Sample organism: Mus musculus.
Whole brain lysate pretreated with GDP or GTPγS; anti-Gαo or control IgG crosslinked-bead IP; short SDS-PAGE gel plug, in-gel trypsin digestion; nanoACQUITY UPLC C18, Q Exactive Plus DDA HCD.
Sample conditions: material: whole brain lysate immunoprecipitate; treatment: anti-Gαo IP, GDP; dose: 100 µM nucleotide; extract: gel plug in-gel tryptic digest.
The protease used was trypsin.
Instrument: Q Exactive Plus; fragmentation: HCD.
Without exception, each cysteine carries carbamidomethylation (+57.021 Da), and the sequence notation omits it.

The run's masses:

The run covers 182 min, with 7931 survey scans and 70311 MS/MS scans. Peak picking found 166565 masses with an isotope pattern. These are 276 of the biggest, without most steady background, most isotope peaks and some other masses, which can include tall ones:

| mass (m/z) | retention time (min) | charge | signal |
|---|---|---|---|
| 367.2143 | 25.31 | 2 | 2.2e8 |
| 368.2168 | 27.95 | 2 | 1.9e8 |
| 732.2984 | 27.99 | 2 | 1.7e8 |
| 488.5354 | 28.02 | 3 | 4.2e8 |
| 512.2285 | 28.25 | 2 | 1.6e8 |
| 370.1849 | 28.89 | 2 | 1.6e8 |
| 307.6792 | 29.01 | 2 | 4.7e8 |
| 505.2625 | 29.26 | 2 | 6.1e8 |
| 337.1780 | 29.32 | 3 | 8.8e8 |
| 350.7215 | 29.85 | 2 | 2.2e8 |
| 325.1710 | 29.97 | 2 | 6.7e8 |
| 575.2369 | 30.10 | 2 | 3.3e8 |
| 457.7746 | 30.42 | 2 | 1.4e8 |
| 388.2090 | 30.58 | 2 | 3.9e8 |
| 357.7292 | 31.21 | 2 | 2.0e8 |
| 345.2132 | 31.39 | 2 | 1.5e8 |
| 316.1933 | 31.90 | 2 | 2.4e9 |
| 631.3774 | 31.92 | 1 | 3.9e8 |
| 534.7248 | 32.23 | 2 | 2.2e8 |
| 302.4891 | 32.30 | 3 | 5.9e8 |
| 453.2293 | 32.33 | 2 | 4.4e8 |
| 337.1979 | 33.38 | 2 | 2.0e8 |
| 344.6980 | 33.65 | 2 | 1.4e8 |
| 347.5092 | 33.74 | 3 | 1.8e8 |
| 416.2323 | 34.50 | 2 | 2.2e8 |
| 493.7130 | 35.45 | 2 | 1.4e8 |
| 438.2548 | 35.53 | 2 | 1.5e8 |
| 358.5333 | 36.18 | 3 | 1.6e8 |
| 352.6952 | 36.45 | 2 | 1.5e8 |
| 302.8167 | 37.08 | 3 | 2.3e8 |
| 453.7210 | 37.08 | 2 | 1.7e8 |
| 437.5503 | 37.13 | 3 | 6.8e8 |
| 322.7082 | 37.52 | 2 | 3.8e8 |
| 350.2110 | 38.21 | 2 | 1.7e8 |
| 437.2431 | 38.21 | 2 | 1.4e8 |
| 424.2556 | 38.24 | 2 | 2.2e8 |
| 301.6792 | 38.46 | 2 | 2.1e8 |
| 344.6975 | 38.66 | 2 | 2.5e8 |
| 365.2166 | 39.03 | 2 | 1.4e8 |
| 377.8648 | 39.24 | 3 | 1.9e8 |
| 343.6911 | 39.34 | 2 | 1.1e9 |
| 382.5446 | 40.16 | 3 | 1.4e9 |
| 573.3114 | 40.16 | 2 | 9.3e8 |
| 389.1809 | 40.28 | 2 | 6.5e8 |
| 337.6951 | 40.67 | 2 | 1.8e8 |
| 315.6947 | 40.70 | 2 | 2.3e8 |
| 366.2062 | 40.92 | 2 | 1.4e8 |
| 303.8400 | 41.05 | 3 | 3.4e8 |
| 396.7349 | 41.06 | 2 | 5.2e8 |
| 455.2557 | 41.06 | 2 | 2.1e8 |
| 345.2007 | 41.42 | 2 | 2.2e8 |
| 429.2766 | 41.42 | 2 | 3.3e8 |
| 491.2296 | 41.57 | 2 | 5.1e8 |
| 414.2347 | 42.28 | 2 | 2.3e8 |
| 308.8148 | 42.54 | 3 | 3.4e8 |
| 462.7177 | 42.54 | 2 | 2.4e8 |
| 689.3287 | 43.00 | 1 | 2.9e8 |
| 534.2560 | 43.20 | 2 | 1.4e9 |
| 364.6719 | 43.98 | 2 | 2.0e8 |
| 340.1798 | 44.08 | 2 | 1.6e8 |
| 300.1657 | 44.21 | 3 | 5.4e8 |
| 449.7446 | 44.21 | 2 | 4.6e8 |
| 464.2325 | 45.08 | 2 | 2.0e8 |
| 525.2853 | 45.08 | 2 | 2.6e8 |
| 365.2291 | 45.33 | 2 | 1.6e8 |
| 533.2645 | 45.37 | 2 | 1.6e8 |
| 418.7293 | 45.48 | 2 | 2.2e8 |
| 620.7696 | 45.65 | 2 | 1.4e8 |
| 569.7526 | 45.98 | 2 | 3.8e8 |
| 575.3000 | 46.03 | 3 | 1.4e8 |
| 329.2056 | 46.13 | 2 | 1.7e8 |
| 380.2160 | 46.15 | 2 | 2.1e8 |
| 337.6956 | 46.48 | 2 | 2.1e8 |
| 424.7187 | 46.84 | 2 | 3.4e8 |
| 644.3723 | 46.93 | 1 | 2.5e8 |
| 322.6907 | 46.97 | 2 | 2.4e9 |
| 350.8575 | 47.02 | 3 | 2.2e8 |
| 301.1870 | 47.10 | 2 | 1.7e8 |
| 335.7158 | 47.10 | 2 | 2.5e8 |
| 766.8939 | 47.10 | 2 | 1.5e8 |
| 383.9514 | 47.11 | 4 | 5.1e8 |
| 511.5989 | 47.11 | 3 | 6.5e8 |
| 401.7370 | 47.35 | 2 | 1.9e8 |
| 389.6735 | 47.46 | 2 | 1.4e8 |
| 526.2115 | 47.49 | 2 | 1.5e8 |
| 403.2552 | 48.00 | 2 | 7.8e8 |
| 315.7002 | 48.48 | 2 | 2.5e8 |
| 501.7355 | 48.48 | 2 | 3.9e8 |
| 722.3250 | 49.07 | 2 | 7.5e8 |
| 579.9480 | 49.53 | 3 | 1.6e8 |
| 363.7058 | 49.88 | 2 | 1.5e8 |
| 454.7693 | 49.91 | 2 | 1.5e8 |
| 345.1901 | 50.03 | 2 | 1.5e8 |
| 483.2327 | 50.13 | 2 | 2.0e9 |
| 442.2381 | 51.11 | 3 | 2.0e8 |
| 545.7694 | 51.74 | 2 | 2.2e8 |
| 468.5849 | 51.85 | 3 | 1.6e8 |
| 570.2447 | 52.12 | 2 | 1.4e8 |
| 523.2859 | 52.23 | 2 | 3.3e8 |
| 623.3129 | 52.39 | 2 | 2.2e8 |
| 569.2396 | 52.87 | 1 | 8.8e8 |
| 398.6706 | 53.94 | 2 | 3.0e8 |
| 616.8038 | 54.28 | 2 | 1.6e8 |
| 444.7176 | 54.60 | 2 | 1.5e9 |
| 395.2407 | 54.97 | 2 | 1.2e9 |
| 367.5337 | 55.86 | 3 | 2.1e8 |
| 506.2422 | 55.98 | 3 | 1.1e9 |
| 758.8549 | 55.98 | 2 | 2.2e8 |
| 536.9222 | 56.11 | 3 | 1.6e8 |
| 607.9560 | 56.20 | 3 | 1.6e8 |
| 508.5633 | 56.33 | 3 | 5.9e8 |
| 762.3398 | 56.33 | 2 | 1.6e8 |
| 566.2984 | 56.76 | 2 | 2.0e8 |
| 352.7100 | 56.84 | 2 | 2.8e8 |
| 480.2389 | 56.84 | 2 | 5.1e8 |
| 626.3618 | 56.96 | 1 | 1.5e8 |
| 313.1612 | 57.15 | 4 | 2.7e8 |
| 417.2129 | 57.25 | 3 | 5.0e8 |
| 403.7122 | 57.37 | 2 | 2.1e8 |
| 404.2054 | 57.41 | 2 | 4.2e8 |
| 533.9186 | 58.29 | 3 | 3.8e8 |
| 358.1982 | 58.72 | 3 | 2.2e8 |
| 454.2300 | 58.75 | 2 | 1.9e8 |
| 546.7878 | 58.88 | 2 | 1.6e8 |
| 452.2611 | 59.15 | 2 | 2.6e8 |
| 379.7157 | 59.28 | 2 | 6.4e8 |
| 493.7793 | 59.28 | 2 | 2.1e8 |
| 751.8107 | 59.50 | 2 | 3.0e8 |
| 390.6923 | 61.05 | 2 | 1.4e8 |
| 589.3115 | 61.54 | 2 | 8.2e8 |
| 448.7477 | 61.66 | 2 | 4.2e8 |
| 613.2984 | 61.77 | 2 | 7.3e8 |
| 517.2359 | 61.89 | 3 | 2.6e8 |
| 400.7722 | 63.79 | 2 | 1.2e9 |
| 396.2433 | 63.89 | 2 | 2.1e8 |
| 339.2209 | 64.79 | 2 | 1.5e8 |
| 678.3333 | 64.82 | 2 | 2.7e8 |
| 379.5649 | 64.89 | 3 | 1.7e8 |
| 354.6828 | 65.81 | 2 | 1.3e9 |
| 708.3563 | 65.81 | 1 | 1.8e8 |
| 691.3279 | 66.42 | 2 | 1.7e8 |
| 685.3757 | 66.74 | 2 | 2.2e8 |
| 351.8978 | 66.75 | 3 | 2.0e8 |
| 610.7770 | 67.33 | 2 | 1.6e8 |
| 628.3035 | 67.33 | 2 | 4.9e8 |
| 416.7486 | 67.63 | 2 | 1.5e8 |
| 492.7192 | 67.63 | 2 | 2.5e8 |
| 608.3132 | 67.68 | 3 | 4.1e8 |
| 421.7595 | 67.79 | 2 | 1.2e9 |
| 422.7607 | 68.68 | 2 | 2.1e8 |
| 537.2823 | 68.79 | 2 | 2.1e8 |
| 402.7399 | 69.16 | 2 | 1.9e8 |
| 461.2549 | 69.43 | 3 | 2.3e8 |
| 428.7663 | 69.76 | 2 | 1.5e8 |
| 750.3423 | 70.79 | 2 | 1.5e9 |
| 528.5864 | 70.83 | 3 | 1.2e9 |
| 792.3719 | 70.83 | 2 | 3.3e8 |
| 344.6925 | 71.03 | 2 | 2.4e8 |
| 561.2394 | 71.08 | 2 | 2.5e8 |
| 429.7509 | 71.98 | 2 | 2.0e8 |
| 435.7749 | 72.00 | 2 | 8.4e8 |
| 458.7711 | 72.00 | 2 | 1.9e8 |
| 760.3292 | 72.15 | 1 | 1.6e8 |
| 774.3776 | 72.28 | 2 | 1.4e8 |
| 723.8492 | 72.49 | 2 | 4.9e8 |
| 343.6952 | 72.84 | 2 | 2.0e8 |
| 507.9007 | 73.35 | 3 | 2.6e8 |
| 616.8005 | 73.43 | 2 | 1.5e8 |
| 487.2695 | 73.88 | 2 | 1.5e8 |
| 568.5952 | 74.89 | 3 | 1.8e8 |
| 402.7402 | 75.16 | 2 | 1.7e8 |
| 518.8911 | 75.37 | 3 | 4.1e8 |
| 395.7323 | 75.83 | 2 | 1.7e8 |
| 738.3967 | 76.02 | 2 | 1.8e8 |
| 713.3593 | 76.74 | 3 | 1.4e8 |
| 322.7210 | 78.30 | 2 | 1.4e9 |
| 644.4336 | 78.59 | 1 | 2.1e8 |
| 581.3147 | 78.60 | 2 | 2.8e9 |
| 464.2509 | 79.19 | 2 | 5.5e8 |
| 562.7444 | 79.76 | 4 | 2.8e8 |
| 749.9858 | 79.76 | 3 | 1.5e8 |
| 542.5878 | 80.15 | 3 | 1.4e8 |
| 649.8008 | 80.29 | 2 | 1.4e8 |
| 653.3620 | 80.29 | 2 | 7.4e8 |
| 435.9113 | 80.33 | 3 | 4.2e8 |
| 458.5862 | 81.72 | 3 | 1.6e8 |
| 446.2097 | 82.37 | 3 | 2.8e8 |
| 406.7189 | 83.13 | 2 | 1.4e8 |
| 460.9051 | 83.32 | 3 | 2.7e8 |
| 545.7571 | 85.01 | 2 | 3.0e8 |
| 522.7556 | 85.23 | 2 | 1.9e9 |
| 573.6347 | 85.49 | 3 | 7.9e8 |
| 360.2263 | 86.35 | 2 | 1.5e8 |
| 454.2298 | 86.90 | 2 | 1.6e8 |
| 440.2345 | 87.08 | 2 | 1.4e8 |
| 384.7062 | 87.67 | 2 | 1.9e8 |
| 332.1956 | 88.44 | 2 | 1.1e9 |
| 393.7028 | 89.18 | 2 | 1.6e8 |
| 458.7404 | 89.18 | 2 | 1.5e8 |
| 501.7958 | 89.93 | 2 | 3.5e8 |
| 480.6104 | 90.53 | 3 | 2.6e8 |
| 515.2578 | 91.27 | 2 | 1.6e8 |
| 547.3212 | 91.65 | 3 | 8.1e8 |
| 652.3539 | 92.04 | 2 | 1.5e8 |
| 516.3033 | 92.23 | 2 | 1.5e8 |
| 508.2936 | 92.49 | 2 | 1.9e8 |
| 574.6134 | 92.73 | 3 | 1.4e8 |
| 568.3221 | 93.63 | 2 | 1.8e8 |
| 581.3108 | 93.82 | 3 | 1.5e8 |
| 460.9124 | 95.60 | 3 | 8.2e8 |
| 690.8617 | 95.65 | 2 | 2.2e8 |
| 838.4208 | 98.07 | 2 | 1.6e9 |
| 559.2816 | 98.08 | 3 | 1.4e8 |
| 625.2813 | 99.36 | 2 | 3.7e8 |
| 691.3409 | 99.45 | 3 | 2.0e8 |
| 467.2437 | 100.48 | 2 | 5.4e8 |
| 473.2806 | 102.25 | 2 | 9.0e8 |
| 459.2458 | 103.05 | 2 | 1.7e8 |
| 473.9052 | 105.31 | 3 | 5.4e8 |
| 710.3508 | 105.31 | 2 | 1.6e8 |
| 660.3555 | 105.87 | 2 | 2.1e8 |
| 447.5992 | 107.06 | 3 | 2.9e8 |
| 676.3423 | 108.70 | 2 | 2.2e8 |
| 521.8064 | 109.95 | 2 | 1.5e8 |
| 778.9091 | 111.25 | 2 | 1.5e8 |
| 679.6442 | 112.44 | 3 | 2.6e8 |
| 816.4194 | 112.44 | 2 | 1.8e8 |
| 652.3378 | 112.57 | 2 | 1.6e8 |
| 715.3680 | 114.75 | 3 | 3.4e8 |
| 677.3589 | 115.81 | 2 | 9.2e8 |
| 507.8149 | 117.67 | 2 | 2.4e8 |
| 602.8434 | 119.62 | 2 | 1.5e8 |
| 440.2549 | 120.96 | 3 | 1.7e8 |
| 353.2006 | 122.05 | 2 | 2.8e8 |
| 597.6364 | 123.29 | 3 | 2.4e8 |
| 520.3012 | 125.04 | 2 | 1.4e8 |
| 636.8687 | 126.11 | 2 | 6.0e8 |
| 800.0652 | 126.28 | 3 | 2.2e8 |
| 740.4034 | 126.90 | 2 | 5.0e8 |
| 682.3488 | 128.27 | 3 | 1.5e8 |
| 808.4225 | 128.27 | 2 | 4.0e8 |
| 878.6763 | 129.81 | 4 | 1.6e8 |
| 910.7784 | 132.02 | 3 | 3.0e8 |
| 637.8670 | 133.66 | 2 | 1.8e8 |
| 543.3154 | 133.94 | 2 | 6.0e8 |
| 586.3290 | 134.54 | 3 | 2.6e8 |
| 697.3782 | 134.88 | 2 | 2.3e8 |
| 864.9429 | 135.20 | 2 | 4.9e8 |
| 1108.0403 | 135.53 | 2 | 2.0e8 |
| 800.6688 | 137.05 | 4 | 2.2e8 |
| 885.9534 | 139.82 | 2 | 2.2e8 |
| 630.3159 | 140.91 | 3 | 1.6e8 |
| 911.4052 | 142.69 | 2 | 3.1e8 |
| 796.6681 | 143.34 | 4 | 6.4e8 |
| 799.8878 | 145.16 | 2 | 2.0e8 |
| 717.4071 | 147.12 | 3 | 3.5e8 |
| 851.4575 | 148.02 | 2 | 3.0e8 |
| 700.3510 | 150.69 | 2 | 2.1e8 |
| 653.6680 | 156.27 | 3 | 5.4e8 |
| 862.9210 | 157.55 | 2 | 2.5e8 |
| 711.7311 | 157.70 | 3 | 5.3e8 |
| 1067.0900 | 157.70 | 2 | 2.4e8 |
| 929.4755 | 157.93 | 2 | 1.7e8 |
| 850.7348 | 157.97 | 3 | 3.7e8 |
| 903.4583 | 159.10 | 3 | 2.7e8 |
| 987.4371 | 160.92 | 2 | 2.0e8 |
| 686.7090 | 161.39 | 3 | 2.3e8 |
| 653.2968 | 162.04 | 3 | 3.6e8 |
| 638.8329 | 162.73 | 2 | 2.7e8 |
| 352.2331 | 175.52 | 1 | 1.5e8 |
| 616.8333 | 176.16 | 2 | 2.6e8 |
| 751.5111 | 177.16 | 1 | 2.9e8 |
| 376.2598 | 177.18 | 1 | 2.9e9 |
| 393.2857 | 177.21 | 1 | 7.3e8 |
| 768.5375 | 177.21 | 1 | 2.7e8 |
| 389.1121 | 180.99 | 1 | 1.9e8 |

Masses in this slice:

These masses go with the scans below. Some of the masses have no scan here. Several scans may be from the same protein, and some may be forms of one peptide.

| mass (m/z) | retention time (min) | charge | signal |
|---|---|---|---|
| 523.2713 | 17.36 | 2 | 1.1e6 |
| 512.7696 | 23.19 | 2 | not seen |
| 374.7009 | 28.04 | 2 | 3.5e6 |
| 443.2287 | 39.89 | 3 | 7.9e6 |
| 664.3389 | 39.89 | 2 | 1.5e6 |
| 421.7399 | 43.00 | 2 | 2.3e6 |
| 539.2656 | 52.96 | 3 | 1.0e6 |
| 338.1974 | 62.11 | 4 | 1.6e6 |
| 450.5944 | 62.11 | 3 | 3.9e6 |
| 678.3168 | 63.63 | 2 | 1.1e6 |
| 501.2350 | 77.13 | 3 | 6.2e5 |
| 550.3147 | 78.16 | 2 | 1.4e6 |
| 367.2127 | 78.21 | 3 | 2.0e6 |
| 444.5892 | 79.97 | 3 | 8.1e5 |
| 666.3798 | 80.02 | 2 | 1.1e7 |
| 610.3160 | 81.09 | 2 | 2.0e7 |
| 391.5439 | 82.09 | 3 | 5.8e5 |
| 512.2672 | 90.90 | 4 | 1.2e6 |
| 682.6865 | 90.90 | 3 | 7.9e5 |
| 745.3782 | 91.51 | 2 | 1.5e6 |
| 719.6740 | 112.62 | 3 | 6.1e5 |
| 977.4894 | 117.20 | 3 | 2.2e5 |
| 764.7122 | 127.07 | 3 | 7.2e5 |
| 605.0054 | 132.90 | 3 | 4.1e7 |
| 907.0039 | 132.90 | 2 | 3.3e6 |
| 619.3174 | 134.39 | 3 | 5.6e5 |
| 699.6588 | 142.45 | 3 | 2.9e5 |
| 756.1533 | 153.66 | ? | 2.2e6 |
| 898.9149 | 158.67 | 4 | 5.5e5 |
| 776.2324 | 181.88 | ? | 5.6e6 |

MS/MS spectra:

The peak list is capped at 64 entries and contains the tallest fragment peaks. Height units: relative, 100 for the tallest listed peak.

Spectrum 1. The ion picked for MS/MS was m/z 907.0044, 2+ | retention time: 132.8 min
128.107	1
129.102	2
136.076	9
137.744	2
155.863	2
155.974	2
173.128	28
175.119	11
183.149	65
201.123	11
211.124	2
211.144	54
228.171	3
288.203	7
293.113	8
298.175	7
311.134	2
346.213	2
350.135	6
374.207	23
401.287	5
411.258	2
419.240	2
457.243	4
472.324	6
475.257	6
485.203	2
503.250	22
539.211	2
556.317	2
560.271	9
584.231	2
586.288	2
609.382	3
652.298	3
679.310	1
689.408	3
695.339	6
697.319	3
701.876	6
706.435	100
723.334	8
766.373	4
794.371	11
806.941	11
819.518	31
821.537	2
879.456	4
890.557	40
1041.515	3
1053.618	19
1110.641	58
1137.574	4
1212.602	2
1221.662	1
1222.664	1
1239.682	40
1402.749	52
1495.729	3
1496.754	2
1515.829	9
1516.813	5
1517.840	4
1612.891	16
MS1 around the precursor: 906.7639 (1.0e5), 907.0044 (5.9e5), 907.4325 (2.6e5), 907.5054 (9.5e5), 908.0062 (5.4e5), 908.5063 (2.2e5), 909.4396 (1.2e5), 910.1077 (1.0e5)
Proposed sequence: TVPIYEGYALPHAILR
Match probability: 0.99
Source protein: Actin, cytoplasmic 2 (Actg1, P63260) (or a close relative)
Assignments:
136.076  Imm-Y
173.128  a_2
175.119  y_1
183.149  int PI-CO
201.123  b_2
211.144  int PI
288.203  y_2
293.113  int YE
298.175  b_3
350.135  int YEG
374.207  int PIY
401.287  y_3
411.258  b_4
419.240  int ALPH
472.324  y_4
503.250  int PIYE
556.317  b_5-H2O
560.271  int PIYEG
609.382  y_5
689.408  y_6-NH3
701.876  y_12²⁺
706.435  y_6
723.334  int PIYEGY
806.941  y_14²⁺
819.518  y_7
890.557  y_8
1053.618  y_9
1110.641  y_10
1221.662  y_11-H2O
1222.664  y_11-NH3
1239.682  y_11
1402.749  y_12
1515.829  y_13
1612.891  y_14

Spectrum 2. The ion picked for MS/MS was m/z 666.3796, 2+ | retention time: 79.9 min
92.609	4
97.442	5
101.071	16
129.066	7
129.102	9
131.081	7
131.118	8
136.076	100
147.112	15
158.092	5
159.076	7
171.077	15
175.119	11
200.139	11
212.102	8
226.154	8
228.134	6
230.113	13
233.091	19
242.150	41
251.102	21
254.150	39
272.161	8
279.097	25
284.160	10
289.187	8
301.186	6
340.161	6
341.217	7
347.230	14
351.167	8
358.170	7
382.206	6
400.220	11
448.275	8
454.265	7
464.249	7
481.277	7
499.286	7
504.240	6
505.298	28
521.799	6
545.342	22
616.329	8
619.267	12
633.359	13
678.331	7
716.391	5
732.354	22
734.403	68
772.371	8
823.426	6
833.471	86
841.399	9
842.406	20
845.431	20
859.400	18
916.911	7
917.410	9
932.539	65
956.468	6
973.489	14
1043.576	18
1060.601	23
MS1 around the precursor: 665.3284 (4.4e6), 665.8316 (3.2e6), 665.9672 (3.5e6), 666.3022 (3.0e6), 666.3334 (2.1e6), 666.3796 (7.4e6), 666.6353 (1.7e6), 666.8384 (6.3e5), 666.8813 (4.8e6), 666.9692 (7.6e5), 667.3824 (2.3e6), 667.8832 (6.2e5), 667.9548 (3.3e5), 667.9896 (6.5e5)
Proposed sequence: GTIQVVTQGTSLK
Match probability: 0.99
Source protein: D-3-phosphoglycerate dehydrogenase (Phgdh, Q61753)
Assignments:
101.071  Imm-Q
129.102  y_1-H2O
131.081  a_2
147.112  y_1
159.076  b_2
200.139  int QV-CO
212.102  int TQ-H2O
228.134  int QV
230.113  int TQ
242.150  int IQ
254.150  b_3-H2O
272.161  b_3
341.217  int IQV
347.230  y_3
382.206  b_4-H2O
400.220  b_4
448.275  y_4
481.277  b_5-H2O
499.286  b_5
505.298  y_5
521.799  y_10-H2O²⁺
616.329  y_6-NH3
633.359  y_6
716.391  y_7-H2O
734.403  y_7
833.471  y_8
932.539  y_9
1043.576  y_10-NH3
1060.601  y_10

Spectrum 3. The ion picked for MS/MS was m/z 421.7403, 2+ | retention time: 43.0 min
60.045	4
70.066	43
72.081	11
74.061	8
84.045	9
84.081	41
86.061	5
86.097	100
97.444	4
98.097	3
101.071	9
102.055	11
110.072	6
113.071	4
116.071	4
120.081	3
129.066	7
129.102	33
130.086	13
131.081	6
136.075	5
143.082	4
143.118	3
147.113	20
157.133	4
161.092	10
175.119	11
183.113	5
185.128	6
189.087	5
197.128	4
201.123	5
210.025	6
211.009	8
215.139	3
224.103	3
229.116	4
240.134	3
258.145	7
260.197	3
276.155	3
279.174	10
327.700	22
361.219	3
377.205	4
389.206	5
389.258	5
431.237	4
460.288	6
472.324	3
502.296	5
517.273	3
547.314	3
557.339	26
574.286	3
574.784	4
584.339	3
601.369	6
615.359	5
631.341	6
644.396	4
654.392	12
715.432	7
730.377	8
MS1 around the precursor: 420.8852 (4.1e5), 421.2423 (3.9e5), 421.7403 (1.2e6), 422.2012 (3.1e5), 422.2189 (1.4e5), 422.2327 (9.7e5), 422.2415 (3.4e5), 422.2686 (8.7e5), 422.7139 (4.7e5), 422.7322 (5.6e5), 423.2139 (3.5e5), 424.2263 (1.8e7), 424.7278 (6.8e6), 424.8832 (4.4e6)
Proposed sequence: TSPPVSVR
Match probability: 0.99
Source protein: Syntaphilin (Snph, Q80U23)
Assignments:
60.045  Imm-S
70.066  Imm-P
72.081  Imm-V
74.061  a_1
161.092  a_2
175.119  y_1
189.087  b_2
258.145  a_3
279.174  y_5²⁺
327.700  y_6²⁺
361.219  y_3
460.288  y_4
557.339  y_5
654.392  y_6

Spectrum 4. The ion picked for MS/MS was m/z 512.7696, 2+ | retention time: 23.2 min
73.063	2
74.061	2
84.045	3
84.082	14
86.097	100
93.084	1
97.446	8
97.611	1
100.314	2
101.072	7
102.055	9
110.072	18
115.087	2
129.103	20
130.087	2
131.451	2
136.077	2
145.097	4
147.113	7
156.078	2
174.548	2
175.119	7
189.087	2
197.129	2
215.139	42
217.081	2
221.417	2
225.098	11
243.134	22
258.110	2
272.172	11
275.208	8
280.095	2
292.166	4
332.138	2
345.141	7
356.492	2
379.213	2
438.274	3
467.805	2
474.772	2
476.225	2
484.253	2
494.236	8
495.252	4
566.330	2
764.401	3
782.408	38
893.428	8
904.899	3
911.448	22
Proposed sequence: IESEQYKK
Match probability: 0.99
Source protein: Arf-GAP with GTPase, ANK repeat and PH domain-containing protein 2 (Agap2, Q3UHD9)
Assignments:
84.045  Imm-E-H2O
84.082  Imm-K-NH3
86.097  Imm-L/I
101.072  Imm-Q
102.055  Imm-E
129.103  y_1-H2O
130.087  y_1-NH3
136.077  Imm-Y
147.113  y_1
189.087  int ES-CO
215.139  a_2
217.081  int ES
243.134  b_2
258.110  int EQ
275.208  y_2
292.166  int YK
345.141  int SEQ
438.274  y_3
566.330  y_4
764.401  y_6-H2O
782.408  y_6
893.428  y_7-H2O
911.448  y_7

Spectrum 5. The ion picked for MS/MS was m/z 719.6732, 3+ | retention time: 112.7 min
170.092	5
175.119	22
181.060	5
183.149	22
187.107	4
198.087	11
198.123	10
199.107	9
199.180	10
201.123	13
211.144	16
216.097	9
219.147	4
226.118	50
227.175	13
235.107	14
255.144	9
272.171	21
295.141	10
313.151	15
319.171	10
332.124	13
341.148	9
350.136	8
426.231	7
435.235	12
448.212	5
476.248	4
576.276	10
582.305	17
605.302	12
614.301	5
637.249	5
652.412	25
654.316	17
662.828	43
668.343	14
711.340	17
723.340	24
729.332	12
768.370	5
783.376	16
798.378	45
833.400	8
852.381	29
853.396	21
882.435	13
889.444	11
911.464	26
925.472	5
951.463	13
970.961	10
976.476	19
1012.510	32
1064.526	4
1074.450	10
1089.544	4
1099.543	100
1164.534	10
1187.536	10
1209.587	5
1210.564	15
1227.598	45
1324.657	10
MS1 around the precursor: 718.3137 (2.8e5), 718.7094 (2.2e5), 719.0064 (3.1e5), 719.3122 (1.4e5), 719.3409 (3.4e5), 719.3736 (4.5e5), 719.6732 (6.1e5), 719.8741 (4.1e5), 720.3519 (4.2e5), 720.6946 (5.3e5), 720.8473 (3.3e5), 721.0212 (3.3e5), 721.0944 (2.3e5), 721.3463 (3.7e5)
Proposed sequence: QSFQEARDELVEFQEGSR at M+2
Match probability: 0.95
Source protein: Nuclear distribution protein nudE-like 1 (Ndel1, Q9ERR1)
Assignments:
175.119  y_1
198.087  b_2-H2O
216.097  b_2
319.171  y_3
448.212  y_4
576.276  y_5
723.340  y_6
768.370  y_13²⁺
852.381  y_7
951.463  y_8
1064.526  y_9
1074.450  b_9-NH3
1187.536  b_10-NH3

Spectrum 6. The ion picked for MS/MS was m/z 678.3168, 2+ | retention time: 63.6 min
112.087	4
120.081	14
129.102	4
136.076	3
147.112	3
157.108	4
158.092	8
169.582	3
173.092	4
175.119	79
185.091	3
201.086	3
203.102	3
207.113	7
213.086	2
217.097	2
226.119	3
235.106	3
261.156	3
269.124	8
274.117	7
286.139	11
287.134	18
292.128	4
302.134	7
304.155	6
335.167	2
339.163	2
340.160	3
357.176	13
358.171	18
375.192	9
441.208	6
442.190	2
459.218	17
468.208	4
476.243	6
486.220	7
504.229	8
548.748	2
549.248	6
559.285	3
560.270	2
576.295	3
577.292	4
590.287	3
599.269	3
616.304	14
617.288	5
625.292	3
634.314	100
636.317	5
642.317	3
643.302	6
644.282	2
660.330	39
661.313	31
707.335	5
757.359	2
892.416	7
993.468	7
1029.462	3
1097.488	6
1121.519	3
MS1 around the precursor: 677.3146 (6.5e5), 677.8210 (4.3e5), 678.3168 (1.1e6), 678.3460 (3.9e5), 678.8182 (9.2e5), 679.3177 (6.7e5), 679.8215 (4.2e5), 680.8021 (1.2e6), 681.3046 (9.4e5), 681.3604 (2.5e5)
Proposed sequence: FSGATGQMSDLNK
Match probability: 0.90
Source protein: Phosphatidylinositol 4-kinase alpha (Pi4ka, E9Q3L2)
Assignments:
120.081  Imm-F
129.102  y_1-H2O
147.112  y_1
207.113  a_2
217.097  b_2-H2O
235.106  b_2
261.156  y_2
274.117  b_3-H2O
292.128  b_3
576.295  y_5
707.335  y_6
892.416  y_8
993.468  y_9
1121.519  y_11

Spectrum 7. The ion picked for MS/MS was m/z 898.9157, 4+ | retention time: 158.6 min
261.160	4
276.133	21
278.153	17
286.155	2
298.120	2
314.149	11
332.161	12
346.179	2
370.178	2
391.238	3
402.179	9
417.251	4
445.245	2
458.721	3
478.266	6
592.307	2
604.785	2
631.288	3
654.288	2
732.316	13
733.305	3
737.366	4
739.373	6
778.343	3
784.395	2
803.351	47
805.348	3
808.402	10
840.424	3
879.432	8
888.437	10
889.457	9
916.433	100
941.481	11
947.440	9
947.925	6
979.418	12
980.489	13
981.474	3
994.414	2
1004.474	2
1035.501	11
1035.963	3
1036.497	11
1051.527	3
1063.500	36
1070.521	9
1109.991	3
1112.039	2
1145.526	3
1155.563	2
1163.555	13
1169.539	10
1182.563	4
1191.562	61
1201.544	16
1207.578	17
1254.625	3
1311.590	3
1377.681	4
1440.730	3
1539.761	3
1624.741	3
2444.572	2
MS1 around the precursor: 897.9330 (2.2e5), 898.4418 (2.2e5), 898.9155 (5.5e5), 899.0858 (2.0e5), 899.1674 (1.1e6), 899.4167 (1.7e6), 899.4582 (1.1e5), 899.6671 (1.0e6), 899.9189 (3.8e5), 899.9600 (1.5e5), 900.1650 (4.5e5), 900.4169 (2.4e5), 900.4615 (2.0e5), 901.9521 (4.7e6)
Proposed sequence: (+42.01)-FRCPEALFQPSFLGM(+15.99)ESCGIHETTFNSIMK
Match probability: 0.90
Source protein: Actin, cytoplasmic 2 (Actg1, P63260) (or a close relative)
Assignments:
261.160  int LF
276.133  int FQ
278.153  y_2
314.149  int PSF-H2O
332.161  int PSF
391.238  y_3
402.179  b_6²⁺
445.245  int PSFL
458.721  b_7²⁺
478.266  y_4
592.307  y_5
732.316  b_5
739.373  y_6
803.351  b_6
840.424  y_7
888.437  a_7
916.433  b_7
941.481  y_8
979.418  y_17²⁺
1035.501  a_8
1035.963  y_18²⁺
1036.497  a_8+i
1063.500  b_8
1070.521  y_9
1169.539  y_21-CH4SO²⁺
1191.562  b_9
1201.544  y_21²⁺
1207.578  y_10
1377.681  y_12
1624.741  y_14

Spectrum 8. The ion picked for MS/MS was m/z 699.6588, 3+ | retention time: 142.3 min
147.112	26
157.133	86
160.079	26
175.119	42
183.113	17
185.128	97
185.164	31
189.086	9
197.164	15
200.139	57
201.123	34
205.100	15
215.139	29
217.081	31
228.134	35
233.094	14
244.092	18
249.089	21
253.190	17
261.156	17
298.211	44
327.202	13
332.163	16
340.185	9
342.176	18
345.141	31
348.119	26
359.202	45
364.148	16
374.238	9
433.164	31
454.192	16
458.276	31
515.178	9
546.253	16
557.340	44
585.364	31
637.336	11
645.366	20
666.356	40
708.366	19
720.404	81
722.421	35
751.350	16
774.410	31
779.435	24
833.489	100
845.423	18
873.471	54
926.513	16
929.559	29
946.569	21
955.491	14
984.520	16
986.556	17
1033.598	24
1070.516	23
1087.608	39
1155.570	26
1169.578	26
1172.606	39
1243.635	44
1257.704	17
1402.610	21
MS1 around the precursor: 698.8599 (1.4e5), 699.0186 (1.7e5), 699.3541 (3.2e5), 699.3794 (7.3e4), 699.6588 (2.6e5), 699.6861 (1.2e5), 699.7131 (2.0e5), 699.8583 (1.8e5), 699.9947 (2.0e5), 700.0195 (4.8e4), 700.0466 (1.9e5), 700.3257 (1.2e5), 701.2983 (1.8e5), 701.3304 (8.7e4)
Proposed sequence: AIM(+15.99)TYVSCFYHAFSGAQK
Match probability: 0.99
Source protein: a variant or close relative of Alpha-actinin-4 (Actn4, P57780)
Assignments:
147.112  y_1
157.133  a_2
185.128  b_2
332.163  b_3
708.366  y_7
751.350  y_13²⁺
845.423  y_8
1402.610  y_12

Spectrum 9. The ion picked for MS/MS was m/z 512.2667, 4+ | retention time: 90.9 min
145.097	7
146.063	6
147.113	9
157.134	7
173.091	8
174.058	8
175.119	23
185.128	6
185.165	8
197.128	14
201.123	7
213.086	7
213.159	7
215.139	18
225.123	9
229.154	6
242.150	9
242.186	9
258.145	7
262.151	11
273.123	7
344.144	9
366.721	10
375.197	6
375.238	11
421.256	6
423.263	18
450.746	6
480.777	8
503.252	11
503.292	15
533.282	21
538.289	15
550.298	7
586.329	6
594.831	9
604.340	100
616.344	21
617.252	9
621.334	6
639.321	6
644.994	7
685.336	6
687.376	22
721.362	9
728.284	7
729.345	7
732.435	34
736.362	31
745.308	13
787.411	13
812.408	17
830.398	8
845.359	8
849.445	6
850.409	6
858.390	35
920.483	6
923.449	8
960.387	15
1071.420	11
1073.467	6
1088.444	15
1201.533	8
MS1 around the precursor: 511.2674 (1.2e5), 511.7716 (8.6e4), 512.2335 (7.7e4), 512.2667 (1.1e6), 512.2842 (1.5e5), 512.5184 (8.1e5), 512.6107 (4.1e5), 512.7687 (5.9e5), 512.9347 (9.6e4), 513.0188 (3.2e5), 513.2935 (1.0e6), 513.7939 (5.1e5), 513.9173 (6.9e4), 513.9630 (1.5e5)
Proposed sequence: LQDRDTEIDDLKTQLSR
Match probability: 0.99
Source protein: Syntaphilin (Snph, Q80U23)
Assignments:
175.119  y_1
201.123  int LS
225.123  b_2-NH3
242.150  b_2
242.186  int LK
262.151  y_2
344.144  int IDD
366.721  y_6²⁺
375.238  y_3
423.263  y_7²⁺
480.777  y_8²⁺
503.292  y_4
538.289  y_9²⁺
586.329  y_5-H2O
594.831  y_10²⁺
604.340  y_5
644.994  y_16³⁺
729.345  b_6
732.435  y_6
830.398  a_7
858.390  b_7
1201.533  b_10

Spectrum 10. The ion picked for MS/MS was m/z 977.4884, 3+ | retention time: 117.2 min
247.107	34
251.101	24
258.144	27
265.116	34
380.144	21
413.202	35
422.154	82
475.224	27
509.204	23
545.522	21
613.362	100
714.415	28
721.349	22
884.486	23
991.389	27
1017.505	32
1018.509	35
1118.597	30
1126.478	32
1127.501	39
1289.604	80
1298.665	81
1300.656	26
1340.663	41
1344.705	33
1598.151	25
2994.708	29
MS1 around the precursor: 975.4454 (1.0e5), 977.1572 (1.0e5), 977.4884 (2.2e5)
Proposed sequence: YTLCSDNHGIKPPTPEQYLTPLQQK at M+2
Match probability: 0.90
Source protein: Syntaphilin (Snph, Q80U23)
Assignments:
247.107  b_2-H2O
258.144  y_2-NH3
265.116  b_2
613.362  y_5
714.415  y_6
884.486  y_15²⁺
991.389  b_8
1289.604  b_11
1344.705  y_11

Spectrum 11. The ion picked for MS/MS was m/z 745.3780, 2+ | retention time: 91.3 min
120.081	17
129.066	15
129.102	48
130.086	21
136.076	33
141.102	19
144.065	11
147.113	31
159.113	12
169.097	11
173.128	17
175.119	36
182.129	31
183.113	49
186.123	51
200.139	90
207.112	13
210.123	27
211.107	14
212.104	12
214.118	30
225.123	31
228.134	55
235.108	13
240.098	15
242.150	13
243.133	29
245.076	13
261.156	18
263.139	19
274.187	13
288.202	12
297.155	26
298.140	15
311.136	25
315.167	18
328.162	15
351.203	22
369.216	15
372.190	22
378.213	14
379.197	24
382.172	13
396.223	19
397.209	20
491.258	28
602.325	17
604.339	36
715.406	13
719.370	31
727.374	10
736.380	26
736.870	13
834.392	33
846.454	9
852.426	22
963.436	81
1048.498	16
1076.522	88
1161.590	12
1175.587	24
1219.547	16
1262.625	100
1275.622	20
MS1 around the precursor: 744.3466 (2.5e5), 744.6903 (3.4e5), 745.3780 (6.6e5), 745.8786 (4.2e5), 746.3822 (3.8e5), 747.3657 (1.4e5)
Proposed sequence: QVSVLEDDLSQTR
Match probability: 0.99
Source protein: Nuclear distribution protein nudE-like 1 (Ndel1, Q9ERR1)
Assignments:
175.119  y_1
200.139  a_2
210.123  b_2-H2O
211.107  b_2-NH3
225.123  int LE-H2O
228.134  b_2
243.133  int LE
245.076  int ED
297.155  b_3-H2O
298.140  b_3-NH3
315.167  b_3
396.223  b_4-H2O
397.209  b_4-NH3
491.258  y_4
604.339  y_5
719.370  y_6
736.380  parent-H2O²⁺
736.870  parent-NH3²⁺
834.392  y_7
963.436  y_8
1076.522  y_9
1175.587  y_10
1262.625  y_11

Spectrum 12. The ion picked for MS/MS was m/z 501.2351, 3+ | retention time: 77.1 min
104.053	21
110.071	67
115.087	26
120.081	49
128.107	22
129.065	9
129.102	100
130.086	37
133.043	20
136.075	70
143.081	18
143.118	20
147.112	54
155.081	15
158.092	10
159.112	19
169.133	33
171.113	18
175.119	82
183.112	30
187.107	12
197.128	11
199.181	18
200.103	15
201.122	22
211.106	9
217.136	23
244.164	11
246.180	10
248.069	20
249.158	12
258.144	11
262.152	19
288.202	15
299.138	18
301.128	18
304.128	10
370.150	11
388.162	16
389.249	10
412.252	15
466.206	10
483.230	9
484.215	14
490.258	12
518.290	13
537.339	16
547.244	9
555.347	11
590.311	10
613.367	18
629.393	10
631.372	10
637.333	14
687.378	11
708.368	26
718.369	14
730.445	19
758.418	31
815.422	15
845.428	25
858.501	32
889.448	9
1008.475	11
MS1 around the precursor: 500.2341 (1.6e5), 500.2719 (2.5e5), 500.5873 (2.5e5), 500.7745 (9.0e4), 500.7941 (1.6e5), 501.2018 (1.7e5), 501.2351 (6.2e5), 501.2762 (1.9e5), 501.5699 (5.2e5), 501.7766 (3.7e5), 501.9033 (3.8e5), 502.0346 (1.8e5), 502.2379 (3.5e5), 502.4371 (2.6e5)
Relative to scan 8, this peptide measures about 595.27 Da lighter. Shared peaks include scan 8's y_1, y_7 and y_8.
Proposed sequence: VSCFYHAFSGAQK
Match probability: 0.99
Source protein: a variant or close relative of Alpha-actinin-4 (Actn4, P57780)
Assignments:
110.071  Imm-H
120.081  Imm-F
129.102  y_1-H2O
130.086  y_1-NH3
133.043  Imm-C(cam)
136.075  Imm-Y
147.112  y_1
159.112  a_2
187.107  b_2
258.144  y_2-NH3
490.258  y_5
637.333  y_6
708.368  y_7
845.428  y_8
1008.475  y_9

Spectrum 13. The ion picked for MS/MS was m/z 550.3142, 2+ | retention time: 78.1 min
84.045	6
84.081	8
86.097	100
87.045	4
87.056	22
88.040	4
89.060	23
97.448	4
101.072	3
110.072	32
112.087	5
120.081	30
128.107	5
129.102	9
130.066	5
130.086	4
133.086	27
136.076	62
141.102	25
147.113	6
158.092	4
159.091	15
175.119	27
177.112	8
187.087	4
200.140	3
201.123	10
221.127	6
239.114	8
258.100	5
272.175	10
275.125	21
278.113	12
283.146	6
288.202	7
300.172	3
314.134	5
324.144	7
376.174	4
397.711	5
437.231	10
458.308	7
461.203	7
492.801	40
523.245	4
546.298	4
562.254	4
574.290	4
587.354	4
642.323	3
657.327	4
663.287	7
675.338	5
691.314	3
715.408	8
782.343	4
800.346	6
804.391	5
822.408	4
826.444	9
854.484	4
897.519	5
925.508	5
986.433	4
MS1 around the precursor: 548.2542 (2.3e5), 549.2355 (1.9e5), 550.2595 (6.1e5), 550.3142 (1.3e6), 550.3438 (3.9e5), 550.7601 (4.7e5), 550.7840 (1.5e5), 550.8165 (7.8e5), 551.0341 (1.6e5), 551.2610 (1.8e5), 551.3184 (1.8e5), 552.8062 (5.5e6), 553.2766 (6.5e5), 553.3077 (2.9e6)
Proposed sequence: DLRQELAVR
Match probability: 0.99
Source protein: Nuclear distribution protein nudE-like 1 (Ndel1, Q9ERR1)
Assignments:
84.045  Imm-E-H2O
86.097  Imm-L/I
88.040  a_1
101.072  Imm-Q
112.087  Imm-R-NH3
158.092  y_1-NH3
175.119  y_1
201.123  a_2
458.308  y_4
492.801  y_8²⁺
587.354  y_5
642.323  b_5
715.408  y_6
826.444  b_7
854.484  y_7-NH3
897.519  a_8
925.508  b_8

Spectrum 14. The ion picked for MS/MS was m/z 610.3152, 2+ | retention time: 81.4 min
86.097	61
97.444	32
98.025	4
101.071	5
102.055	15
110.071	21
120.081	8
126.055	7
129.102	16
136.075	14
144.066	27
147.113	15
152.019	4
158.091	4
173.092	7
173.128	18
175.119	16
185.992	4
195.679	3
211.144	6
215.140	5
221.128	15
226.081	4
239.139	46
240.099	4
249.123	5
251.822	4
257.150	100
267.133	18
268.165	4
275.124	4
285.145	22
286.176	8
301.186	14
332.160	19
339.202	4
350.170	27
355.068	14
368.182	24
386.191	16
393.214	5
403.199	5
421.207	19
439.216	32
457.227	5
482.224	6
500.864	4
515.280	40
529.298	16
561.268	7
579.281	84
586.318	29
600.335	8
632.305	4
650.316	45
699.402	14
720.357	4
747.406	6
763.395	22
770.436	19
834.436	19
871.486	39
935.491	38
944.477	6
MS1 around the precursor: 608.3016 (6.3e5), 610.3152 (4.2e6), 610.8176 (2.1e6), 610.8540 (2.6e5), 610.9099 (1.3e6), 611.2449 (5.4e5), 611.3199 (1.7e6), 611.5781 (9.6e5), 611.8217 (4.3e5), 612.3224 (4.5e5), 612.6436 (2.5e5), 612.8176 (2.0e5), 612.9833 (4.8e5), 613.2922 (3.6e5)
Proposed sequence: (+42.01)-EITALAPSTM(+15.99)K
Match probability: 0.80
Next best: something else 0.20
Source protein: Actin, cytoplasmic 2 (Actg1, P63260) (or a close relative), if the peptide is right
Assignments:
86.097  Imm-L/I
102.055  Imm-E
129.102  y_1-H2O
144.066  a_1
147.113  y_1
173.092  int TA
215.140  int IT
257.150  a_2
267.133  b_2-H2O
268.165  int ITA-H2O
285.145  b_2
286.176  int ITA
368.182  b_3-H2O
386.191  b_3
439.216  b_4-H2O
457.227  b_4
482.224  y_4
515.280  y_5-CH4SO
561.268  y_5-H2O
579.281  y_5
586.318  y_6-CH4SO
632.305  y_6-H2O
650.316  y_6
699.402  y_7-CH4SO
763.395  y_7
770.436  y_8-CH4SO
834.436  y_8
871.486  y_9-CH4SO
935.491  y_9

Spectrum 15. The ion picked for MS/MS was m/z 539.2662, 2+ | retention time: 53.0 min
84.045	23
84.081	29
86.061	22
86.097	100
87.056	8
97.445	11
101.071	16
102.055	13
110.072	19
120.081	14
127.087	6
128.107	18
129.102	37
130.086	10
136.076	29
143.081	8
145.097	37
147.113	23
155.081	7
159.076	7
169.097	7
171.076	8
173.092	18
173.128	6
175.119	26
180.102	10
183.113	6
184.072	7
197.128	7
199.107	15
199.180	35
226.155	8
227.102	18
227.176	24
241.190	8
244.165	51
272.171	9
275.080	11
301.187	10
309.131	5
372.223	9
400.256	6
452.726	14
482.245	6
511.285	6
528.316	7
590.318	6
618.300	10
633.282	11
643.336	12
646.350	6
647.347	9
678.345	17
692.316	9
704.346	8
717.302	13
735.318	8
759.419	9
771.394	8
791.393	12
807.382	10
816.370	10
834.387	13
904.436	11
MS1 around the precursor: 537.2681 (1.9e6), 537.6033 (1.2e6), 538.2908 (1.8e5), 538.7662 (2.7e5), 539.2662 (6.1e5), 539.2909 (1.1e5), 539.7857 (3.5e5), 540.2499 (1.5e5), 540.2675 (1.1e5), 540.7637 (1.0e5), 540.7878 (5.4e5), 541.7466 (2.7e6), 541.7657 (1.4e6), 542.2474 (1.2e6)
Proposed sequence: ATPEKSSNDK at M+1
Match probability: 0.75
Next best: something else 0.25
Assignments:
84.045  Imm-E-H2O
84.081  Imm-K-NH3
87.056  Imm-N
102.055  Imm-E
129.102  y_1-H2O
130.086  y_1-NH3
145.097  a_2
147.113  y_1
155.081  b_2-H2O
173.092  b_2
452.726  y_8²⁺
678.345  y_6
807.382  y_7
904.436  y_8

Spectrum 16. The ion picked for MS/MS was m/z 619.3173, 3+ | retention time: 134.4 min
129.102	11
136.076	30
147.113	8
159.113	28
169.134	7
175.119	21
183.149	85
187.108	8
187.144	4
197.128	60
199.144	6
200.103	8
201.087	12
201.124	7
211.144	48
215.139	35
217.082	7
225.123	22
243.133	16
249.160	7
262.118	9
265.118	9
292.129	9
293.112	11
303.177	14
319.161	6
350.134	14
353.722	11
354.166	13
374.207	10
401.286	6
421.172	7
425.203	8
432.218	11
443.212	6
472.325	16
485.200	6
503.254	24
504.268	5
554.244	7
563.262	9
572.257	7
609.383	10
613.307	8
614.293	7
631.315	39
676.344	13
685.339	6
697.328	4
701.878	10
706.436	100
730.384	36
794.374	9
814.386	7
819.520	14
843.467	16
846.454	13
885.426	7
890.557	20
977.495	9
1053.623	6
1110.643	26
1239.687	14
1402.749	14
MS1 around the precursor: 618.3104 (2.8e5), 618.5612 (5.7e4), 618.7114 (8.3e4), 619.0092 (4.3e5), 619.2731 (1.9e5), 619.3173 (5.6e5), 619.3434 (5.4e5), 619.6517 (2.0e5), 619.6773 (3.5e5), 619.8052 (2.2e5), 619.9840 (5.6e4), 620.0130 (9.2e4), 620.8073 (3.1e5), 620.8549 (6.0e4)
Proposed sequence: ELEAELEAQLVQAEQR
Match probability: 0.99
Source protein: Nuclear distribution protein nudE-like 1 (Ndel1, Q9ERR1)
Assignments:
175.119  y_1
215.139  a_2
225.123  b_2-H2O
243.133  b_2
303.177  y_2
354.166  b_3-H2O
425.203  b_4-H2O
432.218  y_3
443.212  b_4
503.254  y_4
554.244  b_5-H2O
572.257  b_5
613.307  parent-H2O³⁺
614.293  y_5-NH3
631.315  y_5
685.339  b_6
730.384  y_6
814.386  b_7
843.467  y_7
885.426  b_8

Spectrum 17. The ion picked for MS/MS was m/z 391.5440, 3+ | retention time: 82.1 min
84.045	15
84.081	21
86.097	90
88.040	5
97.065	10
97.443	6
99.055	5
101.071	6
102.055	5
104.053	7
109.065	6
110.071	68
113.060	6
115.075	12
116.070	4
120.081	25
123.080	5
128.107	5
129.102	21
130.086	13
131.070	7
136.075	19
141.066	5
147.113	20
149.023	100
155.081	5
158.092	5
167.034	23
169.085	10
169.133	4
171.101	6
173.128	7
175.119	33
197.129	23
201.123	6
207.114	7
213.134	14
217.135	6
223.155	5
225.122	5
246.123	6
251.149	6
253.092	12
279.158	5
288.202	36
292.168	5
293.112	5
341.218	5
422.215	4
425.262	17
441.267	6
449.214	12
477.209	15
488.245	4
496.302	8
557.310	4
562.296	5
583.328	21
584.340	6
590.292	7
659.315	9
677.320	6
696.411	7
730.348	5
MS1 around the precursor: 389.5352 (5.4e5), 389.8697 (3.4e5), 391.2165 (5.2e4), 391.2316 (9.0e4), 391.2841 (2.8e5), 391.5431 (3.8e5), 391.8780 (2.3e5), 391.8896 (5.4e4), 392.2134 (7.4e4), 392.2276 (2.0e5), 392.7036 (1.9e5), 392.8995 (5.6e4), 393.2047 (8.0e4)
Proposed sequence: (-17.03)-QLDHISAHLR
Match probability: 0.99
Source protein: Double zinc ribbon and ankyrin repeat-containing protein 1 (Dzank1, Q8C008)
Assignments:
84.045  a_1
86.097  Imm-L/I
88.040  Imm-D
101.071  Imm-Q
110.071  Imm-H
158.092  y_1-NH3
173.128  int IS-CO
175.119  y_1
197.129  a_2
201.123  int IS
207.114  b_2-H2O
213.134  y_3²⁺
223.155  int HI-CO
225.122  b_2
251.149  int HI
253.092  int DH
288.202  y_2
292.168  y_5²⁺
425.262  y_3
449.214  a_4
477.209  b_4
496.302  y_4
562.296  a_5
583.328  y_5
590.292  b_5
659.315  b_6-H2O
677.320  b_6
696.411  y_6
730.348  b_7-H2O

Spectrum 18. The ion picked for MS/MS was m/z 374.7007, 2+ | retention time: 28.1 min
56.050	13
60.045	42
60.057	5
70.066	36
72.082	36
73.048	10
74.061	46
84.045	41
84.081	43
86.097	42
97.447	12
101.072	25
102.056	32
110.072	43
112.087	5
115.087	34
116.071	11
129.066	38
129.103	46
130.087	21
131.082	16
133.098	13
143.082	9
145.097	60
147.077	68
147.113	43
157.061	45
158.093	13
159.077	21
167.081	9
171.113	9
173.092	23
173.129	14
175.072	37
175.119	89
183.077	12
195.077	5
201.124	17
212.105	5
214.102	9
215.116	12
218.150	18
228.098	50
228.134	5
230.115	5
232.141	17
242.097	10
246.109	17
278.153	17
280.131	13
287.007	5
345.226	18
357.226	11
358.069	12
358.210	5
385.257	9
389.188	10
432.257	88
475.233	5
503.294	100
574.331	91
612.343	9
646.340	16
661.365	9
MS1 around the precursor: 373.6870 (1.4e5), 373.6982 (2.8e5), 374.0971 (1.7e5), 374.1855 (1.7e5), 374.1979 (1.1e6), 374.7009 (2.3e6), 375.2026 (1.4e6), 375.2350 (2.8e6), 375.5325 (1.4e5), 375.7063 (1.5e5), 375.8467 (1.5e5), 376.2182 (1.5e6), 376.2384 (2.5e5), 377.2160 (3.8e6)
Proposed sequence: SSAASLGR
Match probability: 0.99
Source protein: Arf-GAP with GTPase, ANK repeat and PH domain-containing protein 2 (Agap2, Q3UHD9)
Assignments:
60.045  a_1
86.097  Imm-L/I
112.087  Imm-R-NH3
115.087  int AA-CO
131.082  int SA-CO
143.082  int AA
147.077  a_2
157.061  b_2-H2O
158.093  y_1-NH3
159.077  int SA
171.113  int LG
173.129  int SL-CO
175.072  b_2
175.119  y_1
201.124  int SL
212.105  int SAA-H2O
215.116  y_2-NH3
228.098  b_3-H2O
230.115  int SAA
232.141  y_2
246.109  b_3
345.226  y_3
432.257  y_4
503.294  y_5
574.331  y_6
661.365  y_7

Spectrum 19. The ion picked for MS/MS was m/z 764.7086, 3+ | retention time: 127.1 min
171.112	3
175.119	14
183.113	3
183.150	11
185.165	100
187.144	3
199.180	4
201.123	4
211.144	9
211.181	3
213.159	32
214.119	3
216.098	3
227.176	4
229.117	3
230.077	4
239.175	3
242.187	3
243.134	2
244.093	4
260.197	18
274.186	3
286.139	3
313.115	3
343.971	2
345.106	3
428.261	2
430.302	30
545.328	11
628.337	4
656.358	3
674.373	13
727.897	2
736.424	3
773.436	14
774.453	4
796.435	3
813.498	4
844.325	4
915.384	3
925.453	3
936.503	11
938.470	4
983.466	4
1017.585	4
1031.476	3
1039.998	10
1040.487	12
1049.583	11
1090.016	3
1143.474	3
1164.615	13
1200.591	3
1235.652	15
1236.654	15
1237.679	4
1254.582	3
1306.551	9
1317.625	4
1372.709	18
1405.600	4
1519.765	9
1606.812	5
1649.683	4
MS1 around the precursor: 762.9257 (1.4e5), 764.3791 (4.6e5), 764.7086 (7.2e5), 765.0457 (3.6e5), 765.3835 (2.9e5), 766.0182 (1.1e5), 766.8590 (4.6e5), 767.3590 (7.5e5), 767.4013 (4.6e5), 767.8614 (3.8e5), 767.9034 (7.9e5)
Proposed sequence: IVN(+0.98)DDQSFHADLYVEDGLIK
Match probability: 0.60
Next best: IVNDDQSFHADLYVEDGLIK at M+1 0.25; IVNDDQ(+0.98)SFHADLYVEDGLIK 0.10
Source protein: Dihydropyrimidinase-related protein 4 (Dpysl4, O35098)
Assignments under the best match:
171.112  int GL
185.165  a_2
187.144  y_3²⁺
199.180  int LI-CO
201.123  int DL-CO
213.159  b_2
216.098  int QS
227.176  int LI
229.117  int DL
242.187  y_2-H2O
244.093  int DQ
260.197  y_2
286.139  int DGL
430.302  y_4
545.328  y_5
656.358  y_6-H2O
674.373  y_6
773.436  y_7
925.453  y_16²⁺
936.503  y_8
1031.476  y_18-H2O²⁺
1040.487  y_18²⁺
1049.583  y_9
1090.016  y_19²⁺
1164.615  y_10
1235.652  y_11
1236.654  y_11+i
1372.709  y_12
1606.812  y_14

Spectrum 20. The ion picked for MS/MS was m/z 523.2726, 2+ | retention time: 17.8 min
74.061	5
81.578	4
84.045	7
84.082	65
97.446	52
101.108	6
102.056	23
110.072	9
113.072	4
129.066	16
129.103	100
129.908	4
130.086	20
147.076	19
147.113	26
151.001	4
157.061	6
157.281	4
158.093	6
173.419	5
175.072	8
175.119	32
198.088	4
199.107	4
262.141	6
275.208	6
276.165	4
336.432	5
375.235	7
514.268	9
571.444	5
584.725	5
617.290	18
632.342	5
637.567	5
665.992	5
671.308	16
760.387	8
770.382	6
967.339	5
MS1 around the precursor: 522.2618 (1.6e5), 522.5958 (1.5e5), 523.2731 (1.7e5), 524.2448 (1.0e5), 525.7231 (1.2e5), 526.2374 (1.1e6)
Proposed sequence: ERQQEVTR
Match probability: 0.99
Source protein: Nuclear distribution protein nudE-like 1 (Ndel1, Q9ERR1)
Assignments:
74.061  Imm-T
84.045  Imm-E-H2O
102.056  a_1
158.093  y_1-NH3
175.119  y_1
276.165  y_2
375.235  y_3
514.268  parent-H2O²⁺
632.342  y_5
671.308  b_5
760.387  y_6
770.382  b_6

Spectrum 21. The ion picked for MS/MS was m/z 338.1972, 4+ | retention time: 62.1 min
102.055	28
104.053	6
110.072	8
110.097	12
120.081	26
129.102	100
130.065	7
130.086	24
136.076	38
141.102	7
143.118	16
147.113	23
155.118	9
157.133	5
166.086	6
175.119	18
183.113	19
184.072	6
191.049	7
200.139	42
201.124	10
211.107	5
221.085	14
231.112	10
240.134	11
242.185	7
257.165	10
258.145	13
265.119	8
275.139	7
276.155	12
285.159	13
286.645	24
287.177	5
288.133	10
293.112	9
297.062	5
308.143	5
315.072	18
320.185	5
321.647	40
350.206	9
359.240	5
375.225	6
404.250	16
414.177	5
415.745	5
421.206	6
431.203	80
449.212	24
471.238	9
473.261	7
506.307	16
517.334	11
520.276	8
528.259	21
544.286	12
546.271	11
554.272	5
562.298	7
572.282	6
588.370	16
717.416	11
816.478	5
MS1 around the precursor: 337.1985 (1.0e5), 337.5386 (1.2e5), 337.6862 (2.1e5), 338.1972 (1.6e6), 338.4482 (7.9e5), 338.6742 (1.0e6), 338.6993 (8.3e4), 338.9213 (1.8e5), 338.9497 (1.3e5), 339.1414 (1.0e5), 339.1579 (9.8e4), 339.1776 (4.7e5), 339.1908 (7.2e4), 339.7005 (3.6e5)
Proposed sequence: LKYEVEALKEK
Match probability: 0.99
Source protein: Nuclear distribution protein nudE-like 1 (Ndel1, Q9ERR1)
Assignments:
102.055  Imm-E
129.102  y_1-H2O
130.086  y_1-NH3
136.076  Imm-Y
147.113  y_1
242.185  b_2
258.145  y_2-H2O
276.155  y_2
350.206  y_6-H2O²⁺
404.250  y_3
421.206  int KYE
473.261  y_8²⁺
517.334  y_4
520.276  int KYEV
588.370  y_5
717.416  y_6
816.478  y_7

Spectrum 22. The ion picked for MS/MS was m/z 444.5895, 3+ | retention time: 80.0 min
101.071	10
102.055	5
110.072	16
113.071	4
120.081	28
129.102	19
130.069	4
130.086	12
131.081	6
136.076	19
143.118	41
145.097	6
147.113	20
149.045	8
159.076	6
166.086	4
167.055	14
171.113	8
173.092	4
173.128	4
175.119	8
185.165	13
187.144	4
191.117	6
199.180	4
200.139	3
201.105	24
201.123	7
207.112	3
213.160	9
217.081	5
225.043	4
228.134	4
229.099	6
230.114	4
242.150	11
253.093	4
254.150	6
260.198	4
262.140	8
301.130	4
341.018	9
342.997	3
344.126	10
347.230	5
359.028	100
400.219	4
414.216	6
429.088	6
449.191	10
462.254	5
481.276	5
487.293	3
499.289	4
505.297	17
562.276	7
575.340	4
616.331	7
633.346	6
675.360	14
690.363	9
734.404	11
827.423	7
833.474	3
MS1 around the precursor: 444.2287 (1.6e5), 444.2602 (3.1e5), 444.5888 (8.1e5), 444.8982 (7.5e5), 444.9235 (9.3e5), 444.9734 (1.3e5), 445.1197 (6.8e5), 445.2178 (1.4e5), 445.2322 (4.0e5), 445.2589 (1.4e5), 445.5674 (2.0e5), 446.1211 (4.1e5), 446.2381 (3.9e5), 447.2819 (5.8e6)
The same neutral mass as scan 2, at another charge and at about the same time. The peaks in common include that scan's b_2, b_4, b_5, y_1, y_3, y_5, y_7 and y_8.
Proposed sequence: GTIQVVTQGTSLK
Match probability: 0.99
Source protein: D-3-phosphoglycerate dehydrogenase (Phgdh, Q61753)
Assignments:
101.071  Imm-Q
129.102  y_1-H2O
130.086  y_1-NH3
131.081  a_2
147.113  y_1
159.076  b_2
254.150  b_3-H2O
260.198  y_2
347.230  y_3
400.219  b_4
481.276  b_5-H2O
487.293  y_5-H2O
499.289  b_5
505.297  y_5
616.331  y_6-NH3
734.404  y_7
833.474  y_8

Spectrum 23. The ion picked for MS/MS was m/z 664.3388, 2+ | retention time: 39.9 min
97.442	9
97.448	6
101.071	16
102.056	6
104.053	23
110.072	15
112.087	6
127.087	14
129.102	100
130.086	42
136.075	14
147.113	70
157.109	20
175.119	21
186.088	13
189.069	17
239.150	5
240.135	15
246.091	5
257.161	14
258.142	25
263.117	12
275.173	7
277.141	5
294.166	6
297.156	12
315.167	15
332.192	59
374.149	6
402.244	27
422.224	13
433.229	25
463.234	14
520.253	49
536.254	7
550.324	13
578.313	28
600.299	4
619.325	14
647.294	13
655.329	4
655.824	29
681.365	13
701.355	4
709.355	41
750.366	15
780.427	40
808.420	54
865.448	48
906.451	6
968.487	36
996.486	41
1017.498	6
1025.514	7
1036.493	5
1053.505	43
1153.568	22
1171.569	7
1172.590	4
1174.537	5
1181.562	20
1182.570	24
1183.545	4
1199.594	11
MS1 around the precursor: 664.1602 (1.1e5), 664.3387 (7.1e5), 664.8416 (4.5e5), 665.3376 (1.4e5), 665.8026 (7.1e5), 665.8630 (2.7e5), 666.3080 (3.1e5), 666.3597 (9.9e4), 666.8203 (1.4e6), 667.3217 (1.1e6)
Proposed sequence: RHQGVMVGMGQK
Match probability: 0.99
Source protein: Actin, cytoplasmic 2 (Actg1, P63260) (or a close relative)
Assignments:
101.071  Imm-Q
104.053  Imm-M
110.072  Imm-H
112.087  Imm-R-NH3
129.102  y_1-H2O
130.086  y_1-NH3
147.113  y_1
186.088  int QG
189.069  int GM
246.091  int GMG
257.161  y_2-H2O
258.142  y_2-NH3
275.173  y_2
277.141  b_2-NH3
294.166  b_2
315.167  y_3-NH3
332.192  y_3
374.149  int GMGQ
422.224  b_3
433.229  b_8²⁺
463.234  y_4
520.253  y_5
550.324  a_5
578.313  b_5
619.325  y_6
655.329  parent-H2O²⁺
655.824  parent-NH3²⁺
681.365  a_6
709.355  b_6
750.366  y_7
780.427  a_7
808.420  b_7
865.448  b_8
906.451  y_9
968.487  a_9
996.486  b_9
1017.498  y_10-NH3
1025.514  a_10
1036.493  b_10-NH3
1053.505  b_10
1153.568  a_11
1171.569  y_11
1181.562  b_11
1182.570  b_11+i

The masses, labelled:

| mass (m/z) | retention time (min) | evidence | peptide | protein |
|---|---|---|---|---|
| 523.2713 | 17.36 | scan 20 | ERQQEVTR | Ndel1 |
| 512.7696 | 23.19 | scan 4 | IESEQYKK | Agap2 |
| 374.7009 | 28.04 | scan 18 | SSAASLGR | Agap2 |
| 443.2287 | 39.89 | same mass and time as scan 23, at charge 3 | RHQGVMVGMGQK | Actg1 (or a close relative) |
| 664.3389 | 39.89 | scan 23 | RHQGVMVGMGQK | Actg1 (or a close relative) |
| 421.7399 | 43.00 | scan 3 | TSPPVSVR | Snph |
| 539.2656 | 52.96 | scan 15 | ATPEKSSNDK at M+1 (uncertain) | - |
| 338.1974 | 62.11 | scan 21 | LKYEVEALKEK | Ndel1 |
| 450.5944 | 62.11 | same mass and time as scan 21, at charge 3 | LKYEVEALKEK | Ndel1 |
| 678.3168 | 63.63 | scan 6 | FSGATGQMSDLNK | Pi4ka |
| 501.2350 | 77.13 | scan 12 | VSCFYHAFSGAQK | a variant or close relative of Actn4 |
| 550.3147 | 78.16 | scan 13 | DLRQELAVR | Ndel1 |
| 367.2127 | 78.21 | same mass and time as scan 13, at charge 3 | DLRQELAVR | Ndel1 |
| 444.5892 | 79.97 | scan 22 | GTIQVVTQGTSLK | Phgdh |
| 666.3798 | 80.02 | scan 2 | GTIQVVTQGTSLK | Phgdh |
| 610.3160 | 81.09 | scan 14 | (+42.01)-EITALAPSTM(+15.99)K (uncertain) | Actg1 (or a close relative), if the peptide is right |
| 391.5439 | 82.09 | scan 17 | (-17.03)-QLDHISAHLR | Dzank1 |
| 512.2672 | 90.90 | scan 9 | LQDRDTEIDDLKTQLSR | Snph |
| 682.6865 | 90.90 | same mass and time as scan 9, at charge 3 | LQDRDTEIDDLKTQLSR | Snph |
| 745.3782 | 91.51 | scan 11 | QVSVLEDDLSQTR | Ndel1 |
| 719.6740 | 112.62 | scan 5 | QSFQEARDELVEFQEGSR at M+2 | Ndel1 |
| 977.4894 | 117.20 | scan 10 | YTLCSDNHGIKPPTPEQYLTPLQQK at M+2 | Snph |
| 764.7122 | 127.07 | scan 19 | IVN(+0.98)DDQSFHADLYVEDGLIK (modification uncertain) | Dpysl4 |
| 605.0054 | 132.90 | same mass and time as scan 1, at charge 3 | TVPIYEGYALPHAILR | Actg1 (or a close relative) |
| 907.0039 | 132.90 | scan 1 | TVPIYEGYALPHAILR | Actg1 (or a close relative) |
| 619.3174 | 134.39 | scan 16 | ELEAELEAQLVQAEQR | Ndel1 |
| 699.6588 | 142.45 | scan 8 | AIM(+15.99)TYVSCFYHAFSGAQK | a variant or close relative of Actn4 |
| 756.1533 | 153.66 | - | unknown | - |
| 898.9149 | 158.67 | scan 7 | (+42.01)-FRCPEALFQPSFLGM(+15.99)ESCGIHETTFNSIMK | Actg1 (or a close relative) |
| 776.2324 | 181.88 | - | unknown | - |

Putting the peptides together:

- Scans 1, 7 and 23: 3 peptides of Actin, cytoplasmic 2 (Actg1, P63260). These scans cover residues 39-50, 162-177 and 255-284 of its 375 residues. Each could also come from a close relative. Scan 14 may belong here too.
- Scans 3, 9 and 10: 3 peptides of Syntaphilin (Snph, Q80U23). These scans cover residues 19-26, 58-82 and 100-116 of its 495 residues.
- Scans 4 and 18: 2 peptides of Arf-GAP with GTPase, ANK repeat and PH domain-containing protein 2 (Agap2, Q3UHD9). These scans cover residues 431-438 and 1171-1178 of its 1186 residues.
- Scans 5, 11, 13, 16, 20 and 21: 6 peptides of Nuclear distribution protein nudE-like 1 (Ndel1, Q9ERR1). These scans cover residues 28-61, 72-82, 93-105 and 176-192 of its 345 residues.
- Scans 8 and 12: 2 peptides of Alpha-actinin-4 (Actn4, P57780) or of its close relatives.